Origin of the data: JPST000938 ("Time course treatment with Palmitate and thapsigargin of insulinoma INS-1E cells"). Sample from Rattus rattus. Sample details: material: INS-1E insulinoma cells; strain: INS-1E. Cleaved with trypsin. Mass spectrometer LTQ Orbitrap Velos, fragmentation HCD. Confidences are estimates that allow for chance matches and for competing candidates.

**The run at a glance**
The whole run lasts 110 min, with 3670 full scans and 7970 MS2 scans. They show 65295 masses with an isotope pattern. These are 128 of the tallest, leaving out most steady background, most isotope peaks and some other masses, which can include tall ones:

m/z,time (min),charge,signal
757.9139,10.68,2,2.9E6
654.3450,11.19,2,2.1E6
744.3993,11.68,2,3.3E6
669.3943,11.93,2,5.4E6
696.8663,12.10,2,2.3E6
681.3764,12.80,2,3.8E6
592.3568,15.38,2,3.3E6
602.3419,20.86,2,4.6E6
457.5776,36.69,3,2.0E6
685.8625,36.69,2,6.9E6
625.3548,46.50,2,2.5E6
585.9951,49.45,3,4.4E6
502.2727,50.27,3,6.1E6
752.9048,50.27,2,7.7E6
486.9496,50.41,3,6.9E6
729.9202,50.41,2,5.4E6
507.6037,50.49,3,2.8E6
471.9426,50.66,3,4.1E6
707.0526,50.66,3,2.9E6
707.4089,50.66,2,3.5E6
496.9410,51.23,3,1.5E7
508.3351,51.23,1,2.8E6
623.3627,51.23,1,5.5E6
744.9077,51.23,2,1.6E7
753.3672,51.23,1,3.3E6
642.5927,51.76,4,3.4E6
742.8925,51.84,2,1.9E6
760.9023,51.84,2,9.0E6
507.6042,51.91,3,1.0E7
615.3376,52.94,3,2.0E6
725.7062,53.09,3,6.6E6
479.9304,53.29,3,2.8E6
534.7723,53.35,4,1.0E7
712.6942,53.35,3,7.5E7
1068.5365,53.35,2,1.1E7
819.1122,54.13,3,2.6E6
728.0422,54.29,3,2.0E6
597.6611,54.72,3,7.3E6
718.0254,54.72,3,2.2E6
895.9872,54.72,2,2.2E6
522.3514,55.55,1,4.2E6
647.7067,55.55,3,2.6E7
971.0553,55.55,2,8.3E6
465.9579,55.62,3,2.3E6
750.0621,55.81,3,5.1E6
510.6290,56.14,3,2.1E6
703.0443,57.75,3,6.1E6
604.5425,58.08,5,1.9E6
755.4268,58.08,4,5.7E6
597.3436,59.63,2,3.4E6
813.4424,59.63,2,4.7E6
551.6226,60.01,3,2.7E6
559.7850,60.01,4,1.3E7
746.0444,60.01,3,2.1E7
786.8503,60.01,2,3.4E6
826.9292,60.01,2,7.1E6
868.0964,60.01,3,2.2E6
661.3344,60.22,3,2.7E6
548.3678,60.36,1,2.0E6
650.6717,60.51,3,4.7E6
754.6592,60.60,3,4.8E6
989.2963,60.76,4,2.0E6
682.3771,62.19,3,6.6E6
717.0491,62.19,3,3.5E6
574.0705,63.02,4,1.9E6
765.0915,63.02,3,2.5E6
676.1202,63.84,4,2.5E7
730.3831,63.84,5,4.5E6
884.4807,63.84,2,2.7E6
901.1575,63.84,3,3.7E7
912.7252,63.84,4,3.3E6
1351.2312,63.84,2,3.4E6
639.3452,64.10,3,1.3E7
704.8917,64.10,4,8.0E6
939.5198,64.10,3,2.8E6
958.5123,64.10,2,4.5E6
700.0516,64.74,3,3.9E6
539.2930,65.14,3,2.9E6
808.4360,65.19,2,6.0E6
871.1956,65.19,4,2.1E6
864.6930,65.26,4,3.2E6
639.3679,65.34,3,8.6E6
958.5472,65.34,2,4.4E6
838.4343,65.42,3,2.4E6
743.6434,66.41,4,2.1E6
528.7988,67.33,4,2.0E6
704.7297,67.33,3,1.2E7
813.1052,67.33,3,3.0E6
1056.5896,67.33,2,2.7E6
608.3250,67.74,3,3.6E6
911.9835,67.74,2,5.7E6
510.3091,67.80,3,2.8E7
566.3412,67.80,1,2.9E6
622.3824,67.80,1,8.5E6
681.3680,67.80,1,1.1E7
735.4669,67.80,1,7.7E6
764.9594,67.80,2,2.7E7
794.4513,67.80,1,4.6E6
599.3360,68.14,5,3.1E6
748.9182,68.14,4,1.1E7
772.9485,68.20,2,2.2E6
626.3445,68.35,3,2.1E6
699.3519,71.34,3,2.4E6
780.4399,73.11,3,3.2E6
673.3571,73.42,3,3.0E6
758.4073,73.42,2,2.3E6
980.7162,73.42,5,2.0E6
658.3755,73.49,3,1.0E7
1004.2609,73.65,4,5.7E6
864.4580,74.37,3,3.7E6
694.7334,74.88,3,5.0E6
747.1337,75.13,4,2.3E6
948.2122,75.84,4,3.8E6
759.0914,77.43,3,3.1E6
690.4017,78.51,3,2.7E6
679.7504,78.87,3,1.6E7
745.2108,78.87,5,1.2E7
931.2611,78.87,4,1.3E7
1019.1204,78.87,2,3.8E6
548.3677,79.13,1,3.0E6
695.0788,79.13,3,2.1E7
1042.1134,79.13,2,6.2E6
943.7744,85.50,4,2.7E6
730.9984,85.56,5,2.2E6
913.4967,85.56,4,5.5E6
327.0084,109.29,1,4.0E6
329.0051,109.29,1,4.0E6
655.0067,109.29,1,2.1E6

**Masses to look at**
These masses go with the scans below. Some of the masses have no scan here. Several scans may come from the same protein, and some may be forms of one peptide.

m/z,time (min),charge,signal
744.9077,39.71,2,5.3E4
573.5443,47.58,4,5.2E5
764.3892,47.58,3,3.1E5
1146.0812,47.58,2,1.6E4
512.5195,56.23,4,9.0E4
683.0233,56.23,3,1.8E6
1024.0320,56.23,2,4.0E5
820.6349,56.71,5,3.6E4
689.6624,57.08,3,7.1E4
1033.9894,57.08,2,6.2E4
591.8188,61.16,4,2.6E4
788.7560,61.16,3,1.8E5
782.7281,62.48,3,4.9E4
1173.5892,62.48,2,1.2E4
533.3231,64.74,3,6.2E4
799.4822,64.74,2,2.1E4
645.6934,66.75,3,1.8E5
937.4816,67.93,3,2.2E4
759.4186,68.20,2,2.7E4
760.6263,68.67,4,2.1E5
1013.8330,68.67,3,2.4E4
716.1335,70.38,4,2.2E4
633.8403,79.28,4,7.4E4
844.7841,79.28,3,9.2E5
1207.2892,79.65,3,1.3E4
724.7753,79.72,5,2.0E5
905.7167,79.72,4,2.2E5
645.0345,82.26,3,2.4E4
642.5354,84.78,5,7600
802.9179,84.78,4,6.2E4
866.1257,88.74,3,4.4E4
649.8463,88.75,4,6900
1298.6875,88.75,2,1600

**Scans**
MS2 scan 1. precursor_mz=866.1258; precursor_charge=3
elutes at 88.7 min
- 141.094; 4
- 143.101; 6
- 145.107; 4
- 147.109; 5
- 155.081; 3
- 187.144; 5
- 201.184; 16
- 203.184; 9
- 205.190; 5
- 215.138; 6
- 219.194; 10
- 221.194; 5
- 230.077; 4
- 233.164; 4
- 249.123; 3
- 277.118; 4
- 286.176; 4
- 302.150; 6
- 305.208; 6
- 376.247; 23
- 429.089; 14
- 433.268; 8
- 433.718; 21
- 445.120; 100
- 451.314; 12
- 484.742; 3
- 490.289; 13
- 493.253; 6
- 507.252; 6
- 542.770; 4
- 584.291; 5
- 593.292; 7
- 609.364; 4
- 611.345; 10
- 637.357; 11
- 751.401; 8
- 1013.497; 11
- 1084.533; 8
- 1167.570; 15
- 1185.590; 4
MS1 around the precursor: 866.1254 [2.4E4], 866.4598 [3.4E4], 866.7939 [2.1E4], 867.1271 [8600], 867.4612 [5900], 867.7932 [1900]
Annotated peaks: 376.247: b1, 1167.570: b9-18, 490.289: b3, 451.314: y1, 1013.497: b7, 637.357: b4, 611.345: y2, 1084.533: b8, 433.268: b2, 751.401: b5, 305.208: tag ion, 1185.590: b9, 286.176: int(ATL), 609.364: a4
Possible peptides:
  (itraq8)-AGGFNDFATLAVIFEQC(cam)K(itraq8) (99%)
Source protein: Probable ATP-dependent RNA helicase DHX40 (Dhx40, Q5XI69, Rattus norvegicus)

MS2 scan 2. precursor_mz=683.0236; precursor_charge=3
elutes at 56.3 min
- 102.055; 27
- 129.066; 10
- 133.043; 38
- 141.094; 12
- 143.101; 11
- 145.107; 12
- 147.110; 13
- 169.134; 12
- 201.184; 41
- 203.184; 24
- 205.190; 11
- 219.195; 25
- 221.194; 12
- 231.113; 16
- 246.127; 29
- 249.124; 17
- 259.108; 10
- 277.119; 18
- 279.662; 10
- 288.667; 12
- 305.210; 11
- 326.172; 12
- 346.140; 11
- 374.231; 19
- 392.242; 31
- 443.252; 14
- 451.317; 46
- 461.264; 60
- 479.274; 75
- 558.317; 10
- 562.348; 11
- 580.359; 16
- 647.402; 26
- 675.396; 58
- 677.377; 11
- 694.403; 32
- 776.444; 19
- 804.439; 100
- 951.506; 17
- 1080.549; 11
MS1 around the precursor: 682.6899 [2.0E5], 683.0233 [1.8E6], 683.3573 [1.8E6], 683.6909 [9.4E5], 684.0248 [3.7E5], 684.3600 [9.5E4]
Annotated peaks: 804.439: b5, 479.274: b2, 461.264: b2-18, 675.396: b4, 451.317: y1, 133.043: Imm-C(cam), 694.403: y3, 392.242: b1, 102.055: Imm-E, 647.402: a4, 776.444: a5, 277.119: int(EF), 951.506: b6, 249.124: int(EF-28), 580.359: y2, 326.172: int(PVE), 1080.549: b7, 305.210: tag ion, 562.348: y2-18, 259.108: int(EF-18), 558.317: b3-18
Possible peptides:
  (itraq8)-SSPVEFEC(cam)INEK(itraq8) (99%)
Source protein: Copine 3 (Cpne3, D3ZLA3, Rattus norvegicus)

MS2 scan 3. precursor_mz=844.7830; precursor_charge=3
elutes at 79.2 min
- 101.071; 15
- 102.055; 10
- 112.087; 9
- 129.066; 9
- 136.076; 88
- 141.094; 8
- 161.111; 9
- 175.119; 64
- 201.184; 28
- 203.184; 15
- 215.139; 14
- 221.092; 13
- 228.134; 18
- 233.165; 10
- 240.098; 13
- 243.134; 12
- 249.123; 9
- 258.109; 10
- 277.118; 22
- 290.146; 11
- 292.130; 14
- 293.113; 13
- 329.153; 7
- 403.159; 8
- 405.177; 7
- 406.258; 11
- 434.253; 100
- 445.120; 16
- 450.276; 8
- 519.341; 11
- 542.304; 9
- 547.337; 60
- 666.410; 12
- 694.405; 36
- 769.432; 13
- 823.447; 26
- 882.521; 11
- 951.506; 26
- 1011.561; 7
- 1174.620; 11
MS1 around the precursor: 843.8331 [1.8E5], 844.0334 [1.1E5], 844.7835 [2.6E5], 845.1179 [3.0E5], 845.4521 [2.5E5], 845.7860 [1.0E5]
Annotated peaks: 434.253: b1, 136.076: Imm-Y, 175.119: y1, 547.337: b2, 694.405: b3, 951.506: b5, 823.447: b4, 277.118: int(FE), 228.134: int(IN), 101.071: Imm-Q, 292.130: int(QY), 215.139: int(EI-28), 769.432: y6-17, 221.092: int(YG), 240.098: int(EQ-18), 293.113: int(YE), 666.410: a3, 243.134: int(EI), 406.258: a1, 519.341: a2, 882.521: y7-17, 290.146: y2, 1174.620: y9-17, 102.055: Imm-E, 258.109: int(EQ), 112.087: Imm-R-17, 249.123: int(FE-28), 542.304: y4-17, 129.066: int(GA), 450.276: y7^2, 1011.561: y8-17, 405.177: int(FEQ)
Possible peptides:
  (itraq8)-ELFEQYGAVYEINILRDR (90%)
Source protein: CUGBP Elav-like family member 1 (Celf1, Q4QQT3, Rattus norvegicus)

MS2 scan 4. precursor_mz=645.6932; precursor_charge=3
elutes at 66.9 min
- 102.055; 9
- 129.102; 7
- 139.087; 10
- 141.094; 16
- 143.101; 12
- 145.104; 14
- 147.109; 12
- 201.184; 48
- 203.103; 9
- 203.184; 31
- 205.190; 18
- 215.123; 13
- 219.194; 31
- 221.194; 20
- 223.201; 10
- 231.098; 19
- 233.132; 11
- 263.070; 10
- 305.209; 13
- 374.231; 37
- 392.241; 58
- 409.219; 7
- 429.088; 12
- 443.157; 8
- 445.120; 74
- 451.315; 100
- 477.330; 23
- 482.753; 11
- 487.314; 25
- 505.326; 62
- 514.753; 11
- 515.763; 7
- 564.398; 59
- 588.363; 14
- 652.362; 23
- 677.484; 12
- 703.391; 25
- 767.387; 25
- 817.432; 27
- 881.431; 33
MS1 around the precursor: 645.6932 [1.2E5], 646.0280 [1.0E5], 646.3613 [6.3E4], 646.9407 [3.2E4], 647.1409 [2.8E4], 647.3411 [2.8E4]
Annotated peaks: 451.315: y1, 505.326: b2, 564.398: y2, 392.241: b1, 881.431: b5, 817.432: b5-64, 487.314: b2-18, 703.391: b4-64, 767.387: b4, 652.362: b3, 477.330: a2, 231.098: int(TE), 588.363: b3-64, 305.209: tag ion, 677.484: y3, 263.070: int(M(ox)D), 203.103: int(TE-28), 102.055: Imm-E
Possible peptides:
  (itraq8)-SIM(ox)DNFTEIIK(itraq8) (99%)
Source protein: Mediator of RNA polymerase II transcription subunit 22 (Med22, A0JPN6, Rattus norvegicus)

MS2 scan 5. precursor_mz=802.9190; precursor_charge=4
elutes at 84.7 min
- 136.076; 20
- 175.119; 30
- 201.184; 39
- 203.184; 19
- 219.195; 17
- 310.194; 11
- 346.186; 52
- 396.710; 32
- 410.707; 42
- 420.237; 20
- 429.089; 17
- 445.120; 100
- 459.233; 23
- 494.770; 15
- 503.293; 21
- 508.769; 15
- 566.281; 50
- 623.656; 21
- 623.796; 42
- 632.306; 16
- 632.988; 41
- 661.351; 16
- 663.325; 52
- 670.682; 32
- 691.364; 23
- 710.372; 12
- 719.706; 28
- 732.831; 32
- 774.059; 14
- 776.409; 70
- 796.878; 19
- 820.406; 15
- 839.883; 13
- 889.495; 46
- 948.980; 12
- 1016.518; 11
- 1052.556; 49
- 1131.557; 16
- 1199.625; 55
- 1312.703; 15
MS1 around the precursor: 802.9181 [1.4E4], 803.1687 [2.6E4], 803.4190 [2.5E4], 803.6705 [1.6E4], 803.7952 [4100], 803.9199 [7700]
Annotated peaks: 776.409: y6, 1199.625: y9, 663.325: y5, 346.186: b3^2, 566.281: b7^2, 1052.556: y8, 889.495: y7, 623.796: b8^2, 410.707: b4^2, 632.988: b10^3, 732.831: b9^2, 670.682: b11^3, 175.119: y1, 719.706: b12^3, 691.364: b3, 459.233: b5^2, 503.293: y4, 420.237: b1, 136.076: Imm-Y, 1131.557: b7, 508.769: b6^2, 1312.703: y10, 820.406: b4, 774.059: b13^3, 948.980: b10^2, 1016.518: b6
Possible peptides:
  (itraq8)-DRDEPVDDW(diox)K(itraq8)IFYILC(cam)SLQR (90%)
Source protein: F-box only protein 6 (Fbxo6, Q923V4, Rattus norvegicus)

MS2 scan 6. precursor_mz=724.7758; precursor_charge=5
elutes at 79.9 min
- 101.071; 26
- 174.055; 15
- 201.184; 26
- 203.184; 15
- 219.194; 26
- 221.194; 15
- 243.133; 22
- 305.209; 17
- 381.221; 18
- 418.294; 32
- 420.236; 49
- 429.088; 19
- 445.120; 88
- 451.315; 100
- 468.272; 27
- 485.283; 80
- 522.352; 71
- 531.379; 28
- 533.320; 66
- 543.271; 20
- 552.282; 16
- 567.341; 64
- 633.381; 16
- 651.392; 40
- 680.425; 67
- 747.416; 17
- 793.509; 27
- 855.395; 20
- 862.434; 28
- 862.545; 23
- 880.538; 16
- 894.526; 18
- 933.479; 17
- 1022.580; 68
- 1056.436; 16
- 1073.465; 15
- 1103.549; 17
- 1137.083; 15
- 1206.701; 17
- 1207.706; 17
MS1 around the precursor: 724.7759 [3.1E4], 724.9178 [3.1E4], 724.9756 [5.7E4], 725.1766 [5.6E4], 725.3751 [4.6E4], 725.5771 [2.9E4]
Annotated peaks: 451.315: y1, 522.352: y2, 533.320: b2, 420.236: b1, 651.392: y3, 862.434: b5, 101.071: Imm-Q, 381.221: y4-18^2, 1103.549: b8-18, 933.479: b6, 747.416: b4, 305.209: tag ion, 633.381: y3-18
Possible peptides:
  (itraq8)-DLVDDATSLVQLYHM(ox)LHPEGQSAQEAK(itraq8) (90%)
Source protein: Mitochondrial ribosomal protein S22 (Mrps22, Q0D2L2, Rattus norvegicus)

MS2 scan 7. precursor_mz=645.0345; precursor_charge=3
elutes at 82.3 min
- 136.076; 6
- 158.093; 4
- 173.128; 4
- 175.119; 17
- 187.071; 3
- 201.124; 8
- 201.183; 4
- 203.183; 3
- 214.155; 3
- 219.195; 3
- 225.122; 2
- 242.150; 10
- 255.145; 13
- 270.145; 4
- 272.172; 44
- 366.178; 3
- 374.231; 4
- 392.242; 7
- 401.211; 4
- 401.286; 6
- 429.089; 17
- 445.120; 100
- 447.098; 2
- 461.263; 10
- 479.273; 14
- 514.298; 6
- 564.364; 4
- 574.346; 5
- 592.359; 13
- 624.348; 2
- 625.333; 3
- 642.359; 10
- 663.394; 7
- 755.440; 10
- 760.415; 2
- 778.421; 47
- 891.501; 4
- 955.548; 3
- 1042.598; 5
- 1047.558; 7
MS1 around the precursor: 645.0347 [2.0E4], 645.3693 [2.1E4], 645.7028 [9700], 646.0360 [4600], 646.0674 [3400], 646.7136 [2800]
Annotated peaks: 778.421: b5, 272.172: y2, 175.119: y1, 479.273: b2, 592.359: b3, 255.145: y2-17, 461.263: b2-18, 642.359: y5, 755.440: y6, 242.150: int(LQ), 201.124: int(SL), 663.394: b4, 392.242: b1, 1047.558: b8-18, 514.298: y4, 1042.598: y9, 574.346: b3-18, 173.128: int(SL-28), 158.093: y1-17, 564.364: a3, 401.211: y3, 891.501: b6, 625.333: y5-17, 955.548: y8, 187.071: int(AD), 214.155: int(LQ-28), 760.415: b5-18, 624.348: y5-18
Possible peptides:
  (itraq8)-SSLADISSLLQIEPR (99%)
Source protein: Mitochondrial import receptor subunit TOM34 (Tomm34, Q3KRD5, Rattus norvegicus)

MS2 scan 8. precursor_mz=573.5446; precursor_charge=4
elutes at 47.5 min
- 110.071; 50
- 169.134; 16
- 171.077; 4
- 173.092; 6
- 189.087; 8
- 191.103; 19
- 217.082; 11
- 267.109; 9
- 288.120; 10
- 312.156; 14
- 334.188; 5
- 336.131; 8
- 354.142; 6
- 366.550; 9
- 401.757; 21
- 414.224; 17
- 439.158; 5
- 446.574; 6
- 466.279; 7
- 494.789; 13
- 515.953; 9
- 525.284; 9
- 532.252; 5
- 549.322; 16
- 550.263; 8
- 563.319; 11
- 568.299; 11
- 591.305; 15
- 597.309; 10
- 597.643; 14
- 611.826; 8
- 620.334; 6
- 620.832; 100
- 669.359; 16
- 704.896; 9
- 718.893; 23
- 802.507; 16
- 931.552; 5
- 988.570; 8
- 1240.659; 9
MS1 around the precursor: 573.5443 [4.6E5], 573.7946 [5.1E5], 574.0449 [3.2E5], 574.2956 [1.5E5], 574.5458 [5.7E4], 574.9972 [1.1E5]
Annotated peaks: 620.832: b8^2, 110.071: Imm-H, 718.893: b10^2, 401.757: b4^2, 191.103: y2, 414.224: b8^3, 802.507: b4, 669.359: b9^2, 597.643: b13^3 13C, 312.156: int(DPV), 494.789: b6^2, 563.319: b7^2, 217.082: int(ES), 568.299: b12^3, 288.120: y3-18, 597.309: b13^3, 267.109: int(HE), 1240.659: b8, 525.284: b11^3, 336.131: int(HES-18), 988.570: b6, 611.826: b8-18^2, 189.087: int(ES-28), 550.263: int(PVHES), 466.279: b5^2, 446.574: b9^3, 354.142: int(HES), 173.092: y2-18, 334.188: int(PVH), 931.552: b5, 439.158: int(DEGH)
Possible peptides:
  (itraq8)-RLLDEGHDPVHESPVDTA (99%)
Source protein: Secretogranin-1 (Chgb, O35314, Rattus norvegicus)

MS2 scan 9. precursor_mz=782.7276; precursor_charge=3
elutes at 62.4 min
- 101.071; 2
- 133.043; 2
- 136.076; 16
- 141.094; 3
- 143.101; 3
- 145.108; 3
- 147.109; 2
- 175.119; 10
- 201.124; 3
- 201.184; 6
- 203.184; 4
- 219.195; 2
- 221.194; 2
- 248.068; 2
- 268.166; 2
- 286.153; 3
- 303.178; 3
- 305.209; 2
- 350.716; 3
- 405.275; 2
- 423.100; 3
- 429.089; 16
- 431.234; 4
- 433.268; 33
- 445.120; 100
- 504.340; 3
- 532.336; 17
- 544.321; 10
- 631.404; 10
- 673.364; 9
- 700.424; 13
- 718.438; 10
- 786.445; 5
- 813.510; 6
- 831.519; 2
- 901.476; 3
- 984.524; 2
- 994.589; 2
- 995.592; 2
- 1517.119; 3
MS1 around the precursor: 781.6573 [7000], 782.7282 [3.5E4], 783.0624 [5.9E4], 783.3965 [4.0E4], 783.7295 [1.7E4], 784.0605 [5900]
Annotated peaks: 433.268: b1, 532.336: b2, 136.076: Imm-Y, 700.424: b4-18, 718.438: b4, 544.321: y4, 631.404: b3, 175.119: y1, 673.364: y5, 813.510: b5-18, 786.445: y6, 431.234: y3, 303.178: y2, 504.340: a2, 901.476: y7, 201.124: int(SI), 423.100: int(C(cam)M(ox)D), 286.153: y2-17, 133.043: Imm-C(cam), 405.275: a1, 831.519: b5, 101.071: Imm-Q, 305.209: tag ion, 248.068: int(SC(cam)), 995.592: b6 13C, 994.589: b6
Possible peptides:
  (itraq8)-QVVSIYGSC(cam)M(ox)DIELQQR (99%)
Source protein: AP-1 complex subunit gamma (Ap1g2, A6KGZ0, Rattus norvegicus)

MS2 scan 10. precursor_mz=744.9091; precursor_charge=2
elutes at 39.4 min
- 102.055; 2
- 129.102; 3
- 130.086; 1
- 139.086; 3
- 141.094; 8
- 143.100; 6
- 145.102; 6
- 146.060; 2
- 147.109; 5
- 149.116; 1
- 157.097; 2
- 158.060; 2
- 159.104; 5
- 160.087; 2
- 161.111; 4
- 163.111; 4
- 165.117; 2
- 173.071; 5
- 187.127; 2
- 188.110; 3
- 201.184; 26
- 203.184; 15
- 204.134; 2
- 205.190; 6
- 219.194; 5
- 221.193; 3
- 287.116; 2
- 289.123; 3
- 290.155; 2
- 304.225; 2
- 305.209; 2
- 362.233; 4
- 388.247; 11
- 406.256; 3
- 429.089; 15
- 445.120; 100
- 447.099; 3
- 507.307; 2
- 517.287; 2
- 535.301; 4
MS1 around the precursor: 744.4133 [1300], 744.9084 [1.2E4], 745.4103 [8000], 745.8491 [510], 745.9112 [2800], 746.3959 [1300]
Annotated peaks: no ion series assigned
Possible peptides: no peptide assigned

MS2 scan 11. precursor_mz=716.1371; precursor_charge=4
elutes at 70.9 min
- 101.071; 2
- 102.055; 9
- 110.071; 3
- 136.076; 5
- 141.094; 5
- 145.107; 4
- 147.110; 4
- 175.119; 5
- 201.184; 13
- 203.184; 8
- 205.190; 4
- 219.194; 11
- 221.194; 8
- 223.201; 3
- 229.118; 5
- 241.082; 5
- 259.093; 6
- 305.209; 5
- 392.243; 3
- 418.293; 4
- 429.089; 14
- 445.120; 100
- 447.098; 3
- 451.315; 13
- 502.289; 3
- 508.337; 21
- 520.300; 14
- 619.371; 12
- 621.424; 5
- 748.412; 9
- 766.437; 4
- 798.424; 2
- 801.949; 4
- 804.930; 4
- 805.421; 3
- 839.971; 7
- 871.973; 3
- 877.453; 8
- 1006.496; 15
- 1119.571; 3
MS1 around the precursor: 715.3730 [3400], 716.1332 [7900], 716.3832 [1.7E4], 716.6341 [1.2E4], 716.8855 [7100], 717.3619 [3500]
Annotated peaks: 508.337: y2, 1006.496: b6, 520.300: b2, 451.315: y1, 619.371: b3, 748.412: b4, 102.055: Imm-E, 877.453: b5, 839.971: y12-64^2, 621.424: y3, 305.209: tag ion, 804.930: b11^2, 871.973: y12^2, 392.243: b1, 502.289: b2-18, 805.421: b11^2 13C, 1119.571: b7, 101.071: Imm-Q
Possible peptides:
  (itraq8)-SQVEEELFSVRVQM(ox)EELGK(itraq8) (90%)
Source protein: Plectin (Plec, P30427, Rattus norvegicus)

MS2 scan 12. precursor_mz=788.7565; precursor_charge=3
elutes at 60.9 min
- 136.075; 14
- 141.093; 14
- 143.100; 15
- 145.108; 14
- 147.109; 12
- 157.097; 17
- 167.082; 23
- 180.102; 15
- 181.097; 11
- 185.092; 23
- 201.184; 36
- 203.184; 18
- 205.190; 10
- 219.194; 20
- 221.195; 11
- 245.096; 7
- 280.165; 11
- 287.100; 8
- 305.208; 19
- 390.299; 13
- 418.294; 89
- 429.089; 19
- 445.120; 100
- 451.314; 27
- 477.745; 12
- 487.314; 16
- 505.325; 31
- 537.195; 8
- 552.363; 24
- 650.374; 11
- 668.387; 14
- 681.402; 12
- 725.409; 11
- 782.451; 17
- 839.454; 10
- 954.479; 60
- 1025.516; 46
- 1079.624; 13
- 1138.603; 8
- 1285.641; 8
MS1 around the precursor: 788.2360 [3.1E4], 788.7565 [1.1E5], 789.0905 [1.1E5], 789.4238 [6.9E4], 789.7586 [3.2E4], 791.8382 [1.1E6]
Annotated peaks: 418.294: b1, 954.479: b6, 1025.516: b7, 505.325: b2, 451.314: y1, 552.363: y2, 167.082: int(PS-18), 185.092: int(PS), 305.208: tag ion, 782.451: y4, 157.097: int(PS-28), 487.314: b2-18, 136.075: Imm-Y, 668.387: b3, 1079.624: y7, 390.299: a1, 681.402: y3, 725.409: b4, 650.374: b3-18, 839.454: b5, 1138.603: b8, 287.100: int(GND), 1285.641: b9, 245.096: int(M(ox)P)
Possible peptides:
  (itraq8)-ISYGNDALM(ox)PSLTETK(itraq8) (99%)
Source protein: Amyloid-beta precursor protein (App, P08592, Rattus norvegicus)

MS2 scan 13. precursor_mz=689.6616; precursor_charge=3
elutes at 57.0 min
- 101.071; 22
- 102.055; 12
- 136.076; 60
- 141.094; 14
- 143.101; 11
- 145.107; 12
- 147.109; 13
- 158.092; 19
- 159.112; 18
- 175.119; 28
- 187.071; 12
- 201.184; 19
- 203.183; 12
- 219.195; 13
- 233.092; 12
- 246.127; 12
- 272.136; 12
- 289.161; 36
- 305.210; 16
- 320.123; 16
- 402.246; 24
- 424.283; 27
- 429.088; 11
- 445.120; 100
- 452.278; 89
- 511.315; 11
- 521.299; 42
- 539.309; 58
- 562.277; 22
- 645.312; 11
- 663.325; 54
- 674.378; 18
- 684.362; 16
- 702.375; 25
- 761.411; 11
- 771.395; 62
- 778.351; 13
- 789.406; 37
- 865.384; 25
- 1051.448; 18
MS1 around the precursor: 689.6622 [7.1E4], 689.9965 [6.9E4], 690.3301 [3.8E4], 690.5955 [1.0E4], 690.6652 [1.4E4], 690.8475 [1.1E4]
Annotated peaks: 452.278: b1, 771.395: b4-18, 136.076: Imm-Y, 539.309: b2, 663.325: y6, 521.299: b2-18, 789.406: b4, 289.161: y3, 175.119: y1, 424.283: a1, 702.375: b3, 865.384: y8, 402.246: y4, 101.071: Imm-Q, 562.277: y5, 158.092: y1-17, 674.378: a3, 1051.448: y10, 305.210: tag ion, 684.362: b3-18, 778.351: y7, 102.055: Imm-E, 187.071: int(GE), 272.136: y3-17, 645.312: y6-18, 761.411: a4, 511.315: a2
Possible peptides:
  (itraq8)-FSYSVQGESDTC(cam)LGGR (99%)
Source protein: BRCA2 and CDKN1A interacting protein (Bccip, D3ZB65, Rattus norvegicus)

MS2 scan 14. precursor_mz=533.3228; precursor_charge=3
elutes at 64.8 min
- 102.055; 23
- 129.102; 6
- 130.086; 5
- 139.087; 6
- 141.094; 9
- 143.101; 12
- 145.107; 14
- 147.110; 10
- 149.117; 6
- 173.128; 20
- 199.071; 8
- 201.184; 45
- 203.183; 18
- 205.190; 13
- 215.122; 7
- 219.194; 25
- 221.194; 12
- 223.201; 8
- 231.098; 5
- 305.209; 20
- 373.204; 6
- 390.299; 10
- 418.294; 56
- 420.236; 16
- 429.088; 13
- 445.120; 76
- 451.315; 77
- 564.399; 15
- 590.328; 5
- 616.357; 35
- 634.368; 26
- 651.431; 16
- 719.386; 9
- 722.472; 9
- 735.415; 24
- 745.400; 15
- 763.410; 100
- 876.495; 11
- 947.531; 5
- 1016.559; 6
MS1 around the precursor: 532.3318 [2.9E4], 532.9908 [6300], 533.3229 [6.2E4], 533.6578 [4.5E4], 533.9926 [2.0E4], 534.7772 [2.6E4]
Annotated peaks: 763.410: b4, 451.315: y1, 418.294: b1, 616.357: b3-18, 634.368: b3, 735.415: a4, 102.055: Imm-E, 305.209: tag ion, 651.431: y3, 745.400: b4-18, 564.399: y2, 876.495: b5, 390.299: a1, 722.472: y4, 1016.559: b7-18, 231.098: int(TE), 947.531: b6
Possible peptides:
  (itraq8)-IDTEIASLK(itraq8) (99%)
Source protein: Coiled-coil domain-containing protein 90B, mitochondrial (Ccdc90b, Q4V897, Rattus norvegicus)

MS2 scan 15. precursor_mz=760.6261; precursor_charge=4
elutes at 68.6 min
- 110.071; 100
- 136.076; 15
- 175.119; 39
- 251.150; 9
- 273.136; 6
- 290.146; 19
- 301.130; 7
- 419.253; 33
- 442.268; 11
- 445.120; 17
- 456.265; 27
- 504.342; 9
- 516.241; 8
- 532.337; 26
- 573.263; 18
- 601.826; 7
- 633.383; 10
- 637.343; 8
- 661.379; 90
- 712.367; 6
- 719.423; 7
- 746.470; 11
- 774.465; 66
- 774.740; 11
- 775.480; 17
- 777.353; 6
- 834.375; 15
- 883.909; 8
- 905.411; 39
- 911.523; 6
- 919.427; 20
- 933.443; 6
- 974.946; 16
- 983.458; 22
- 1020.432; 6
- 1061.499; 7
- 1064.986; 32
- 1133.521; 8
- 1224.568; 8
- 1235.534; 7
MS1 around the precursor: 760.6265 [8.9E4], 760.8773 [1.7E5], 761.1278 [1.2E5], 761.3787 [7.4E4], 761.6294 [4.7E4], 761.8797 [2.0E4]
Annotated peaks: 110.071: Imm-H, 661.379: b3, 774.465: b4, 905.411: y9, 175.119: y1, 419.253: b1, 1064.986: y19^2, 456.265: b5^2, 532.337: b2, 983.458: y18^2, 919.427: y17^2, 290.146: y2, 573.263: y5, 775.480: b4 13C, 974.946: y18-17^2, 834.375: y8, 136.076: Imm-Y, 746.470: a4, 633.383: a3, 251.150: int(LH), 504.342: a2, 516.241: y4, 883.909: y16^2, 1133.521: y20^2, 637.343: b8^2, 301.130: int(HY), 1235.534: y12, 601.826: b7^2, 273.136: int(HY-28), 911.523: b5, 1020.432: y10, 712.367: b15^3, 777.353: y7
Possible peptides:
  (itraq8)-NLELHYQAFLRDSQDAGGFGPEDR (99%)
Source protein: Plectin (Plec, P30427, Rattus norvegicus)

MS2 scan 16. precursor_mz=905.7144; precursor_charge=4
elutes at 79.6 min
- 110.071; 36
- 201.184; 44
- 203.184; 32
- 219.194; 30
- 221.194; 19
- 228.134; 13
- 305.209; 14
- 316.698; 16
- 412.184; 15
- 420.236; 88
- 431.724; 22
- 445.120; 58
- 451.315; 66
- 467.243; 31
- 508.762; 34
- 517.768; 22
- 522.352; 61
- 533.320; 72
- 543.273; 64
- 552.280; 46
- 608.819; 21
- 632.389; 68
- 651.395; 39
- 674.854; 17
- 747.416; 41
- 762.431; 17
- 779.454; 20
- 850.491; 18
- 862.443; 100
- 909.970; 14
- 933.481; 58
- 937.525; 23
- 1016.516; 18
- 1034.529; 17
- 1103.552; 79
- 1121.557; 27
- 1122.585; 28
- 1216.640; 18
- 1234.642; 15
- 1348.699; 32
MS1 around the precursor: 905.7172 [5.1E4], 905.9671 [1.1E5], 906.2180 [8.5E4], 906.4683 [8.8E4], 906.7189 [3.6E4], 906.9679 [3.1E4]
Same neutral mass as scan 6, at another charge and at about the same time. The peaks in common include scan 6's b1, b2, b4, b5, b6, y1, y2 and y3.
Annotated peaks: 862.443: b5, 420.236: b1, 1103.552: b8-18, 533.320: b2, 632.389: b3, 451.315: y1, 522.352: y2, 933.481: b6, 747.416: b4, 651.395: y3, 110.071: Imm-H, 1348.699: y10, 1121.557: b8, 937.525: y6, 779.454: y4, 1016.516: b7-18, 850.491: y5, 1216.640: b9-18, 762.431: y4-17, 674.854: y10^2, 1034.529: b7, 412.184: int(PEGQ), 1234.642: b9, 305.209: tag ion, 228.134: int(VQ)
Possible peptides:
  (itraq8)-DLVDDATSLVQLYHM(ox)LHPEGQSAQEAK(itraq8) (98%)
Source protein: Mitochondrial ribosomal protein S22 (Mrps22, Q0D2L2, Rattus norvegicus)

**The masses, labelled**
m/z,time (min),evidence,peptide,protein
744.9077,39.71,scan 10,unlabelled,-
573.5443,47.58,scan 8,(itraq8)-RLLDEGHDPVHESPVDTA,Chgb
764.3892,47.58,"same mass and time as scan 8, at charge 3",(itraq8)-RLLDEGHDPVHESPVDTA,Chgb
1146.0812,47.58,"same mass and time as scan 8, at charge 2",(itraq8)-RLLDEGHDPVHESPVDTA,Chgb
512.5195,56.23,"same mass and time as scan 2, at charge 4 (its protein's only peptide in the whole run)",(itraq8)-SSPVEFEC(cam)INEK(itraq8),Cpne3 (rests on one peptide)
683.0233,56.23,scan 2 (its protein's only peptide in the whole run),(itraq8)-SSPVEFEC(cam)INEK(itraq8),Cpne3 (rests on one peptide)
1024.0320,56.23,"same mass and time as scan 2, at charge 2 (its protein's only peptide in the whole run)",(itraq8)-SSPVEFEC(cam)INEK(itraq8),Cpne3 (rests on one peptide)
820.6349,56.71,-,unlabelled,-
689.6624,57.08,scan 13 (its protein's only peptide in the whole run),(itraq8)-FSYSVQGESDTC(cam)LGGR,Bccip (rests on one peptide)
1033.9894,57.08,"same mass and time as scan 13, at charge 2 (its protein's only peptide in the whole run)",(itraq8)-FSYSVQGESDTC(cam)LGGR,Bccip (rests on one peptide)
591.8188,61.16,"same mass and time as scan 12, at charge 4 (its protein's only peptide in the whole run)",(itraq8)-ISYGNDALM(ox)PSLTETK(itraq8),App (rests on one peptide)
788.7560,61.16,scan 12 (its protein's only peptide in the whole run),(itraq8)-ISYGNDALM(ox)PSLTETK(itraq8),App (rests on one peptide)
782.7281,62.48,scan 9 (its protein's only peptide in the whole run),(itraq8)-QVVSIYGSC(cam)M(ox)DIELQQR,Ap1g2 (rests on one peptide)
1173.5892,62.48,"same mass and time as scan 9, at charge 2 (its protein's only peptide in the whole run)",(itraq8)-QVVSIYGSC(cam)M(ox)DIELQQR,Ap1g2 (rests on one peptide)
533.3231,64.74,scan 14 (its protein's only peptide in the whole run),(itraq8)-IDTEIASLK(itraq8),Ccdc90b (rests on one peptide)
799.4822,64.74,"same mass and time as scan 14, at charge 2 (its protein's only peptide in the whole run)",(itraq8)-IDTEIASLK(itraq8),Ccdc90b (rests on one peptide)
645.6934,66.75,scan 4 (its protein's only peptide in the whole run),(itraq8)-SIM(ox)DNFTEIIK(itraq8),Med22 (rests on one peptide)
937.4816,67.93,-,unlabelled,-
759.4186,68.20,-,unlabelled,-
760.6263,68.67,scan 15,(itraq8)-NLELHYQAFLRDSQDAGGFGPEDR,Plec
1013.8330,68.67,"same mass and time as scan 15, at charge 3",(itraq8)-NLELHYQAFLRDSQDAGGFGPEDR,Plec
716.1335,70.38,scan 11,(itraq8)-SQVEEELFSVRVQM(ox)EELGK(itraq8),Plec
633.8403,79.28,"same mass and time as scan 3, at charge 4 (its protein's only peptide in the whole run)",(itraq8)-ELFEQYGAVYEINILRDR,Celf1 (rests on one peptide)
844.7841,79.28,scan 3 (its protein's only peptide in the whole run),(itraq8)-ELFEQYGAVYEINILRDR,Celf1 (rests on one peptide)
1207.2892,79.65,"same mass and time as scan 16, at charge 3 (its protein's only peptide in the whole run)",(itraq8)-DLVDDATSLVQLYHM(ox)LHPEGQSAQEAK(itraq8),Mrps22 (rests on one peptide)
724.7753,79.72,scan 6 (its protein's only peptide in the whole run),(itraq8)-DLVDDATSLVQLYHM(ox)LHPEGQSAQEAK(itraq8),Mrps22 (rests on one peptide)
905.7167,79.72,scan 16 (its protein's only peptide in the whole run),(itraq8)-DLVDDATSLVQLYHM(ox)LHPEGQSAQEAK(itraq8),Mrps22 (rests on one peptide)
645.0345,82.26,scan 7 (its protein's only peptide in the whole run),(itraq8)-SSLADISSLLQIEPR,Tomm34 (rests on one peptide)
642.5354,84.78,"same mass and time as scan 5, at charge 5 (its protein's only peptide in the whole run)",(itraq8)-DRDEPVDDW(diox)K(itraq8)IFYILC(cam)SLQR,Fbxo6 (rests on one peptide)
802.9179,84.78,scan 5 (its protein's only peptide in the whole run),(itraq8)-DRDEPVDDW(diox)K(itraq8)IFYILC(cam)SLQR,Fbxo6 (rests on one peptide)
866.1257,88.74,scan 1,(itraq8)-AGGFNDFATLAVIFEQC(cam)K(itraq8),Dhx40
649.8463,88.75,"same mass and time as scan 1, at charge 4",(itraq8)-AGGFNDFATLAVIFEQC(cam)K(itraq8),Dhx40
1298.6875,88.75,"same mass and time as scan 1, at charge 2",(itraq8)-AGGFNDFATLAVIFEQC(cam)K(itraq8),Dhx40

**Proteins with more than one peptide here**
- Scans 11 and 15: 2 peptides of Plectin (Plec, P30427, Rattus norvegicus). These scans cover residues 1068-1091 and 2364-2382 of its 4687 residues.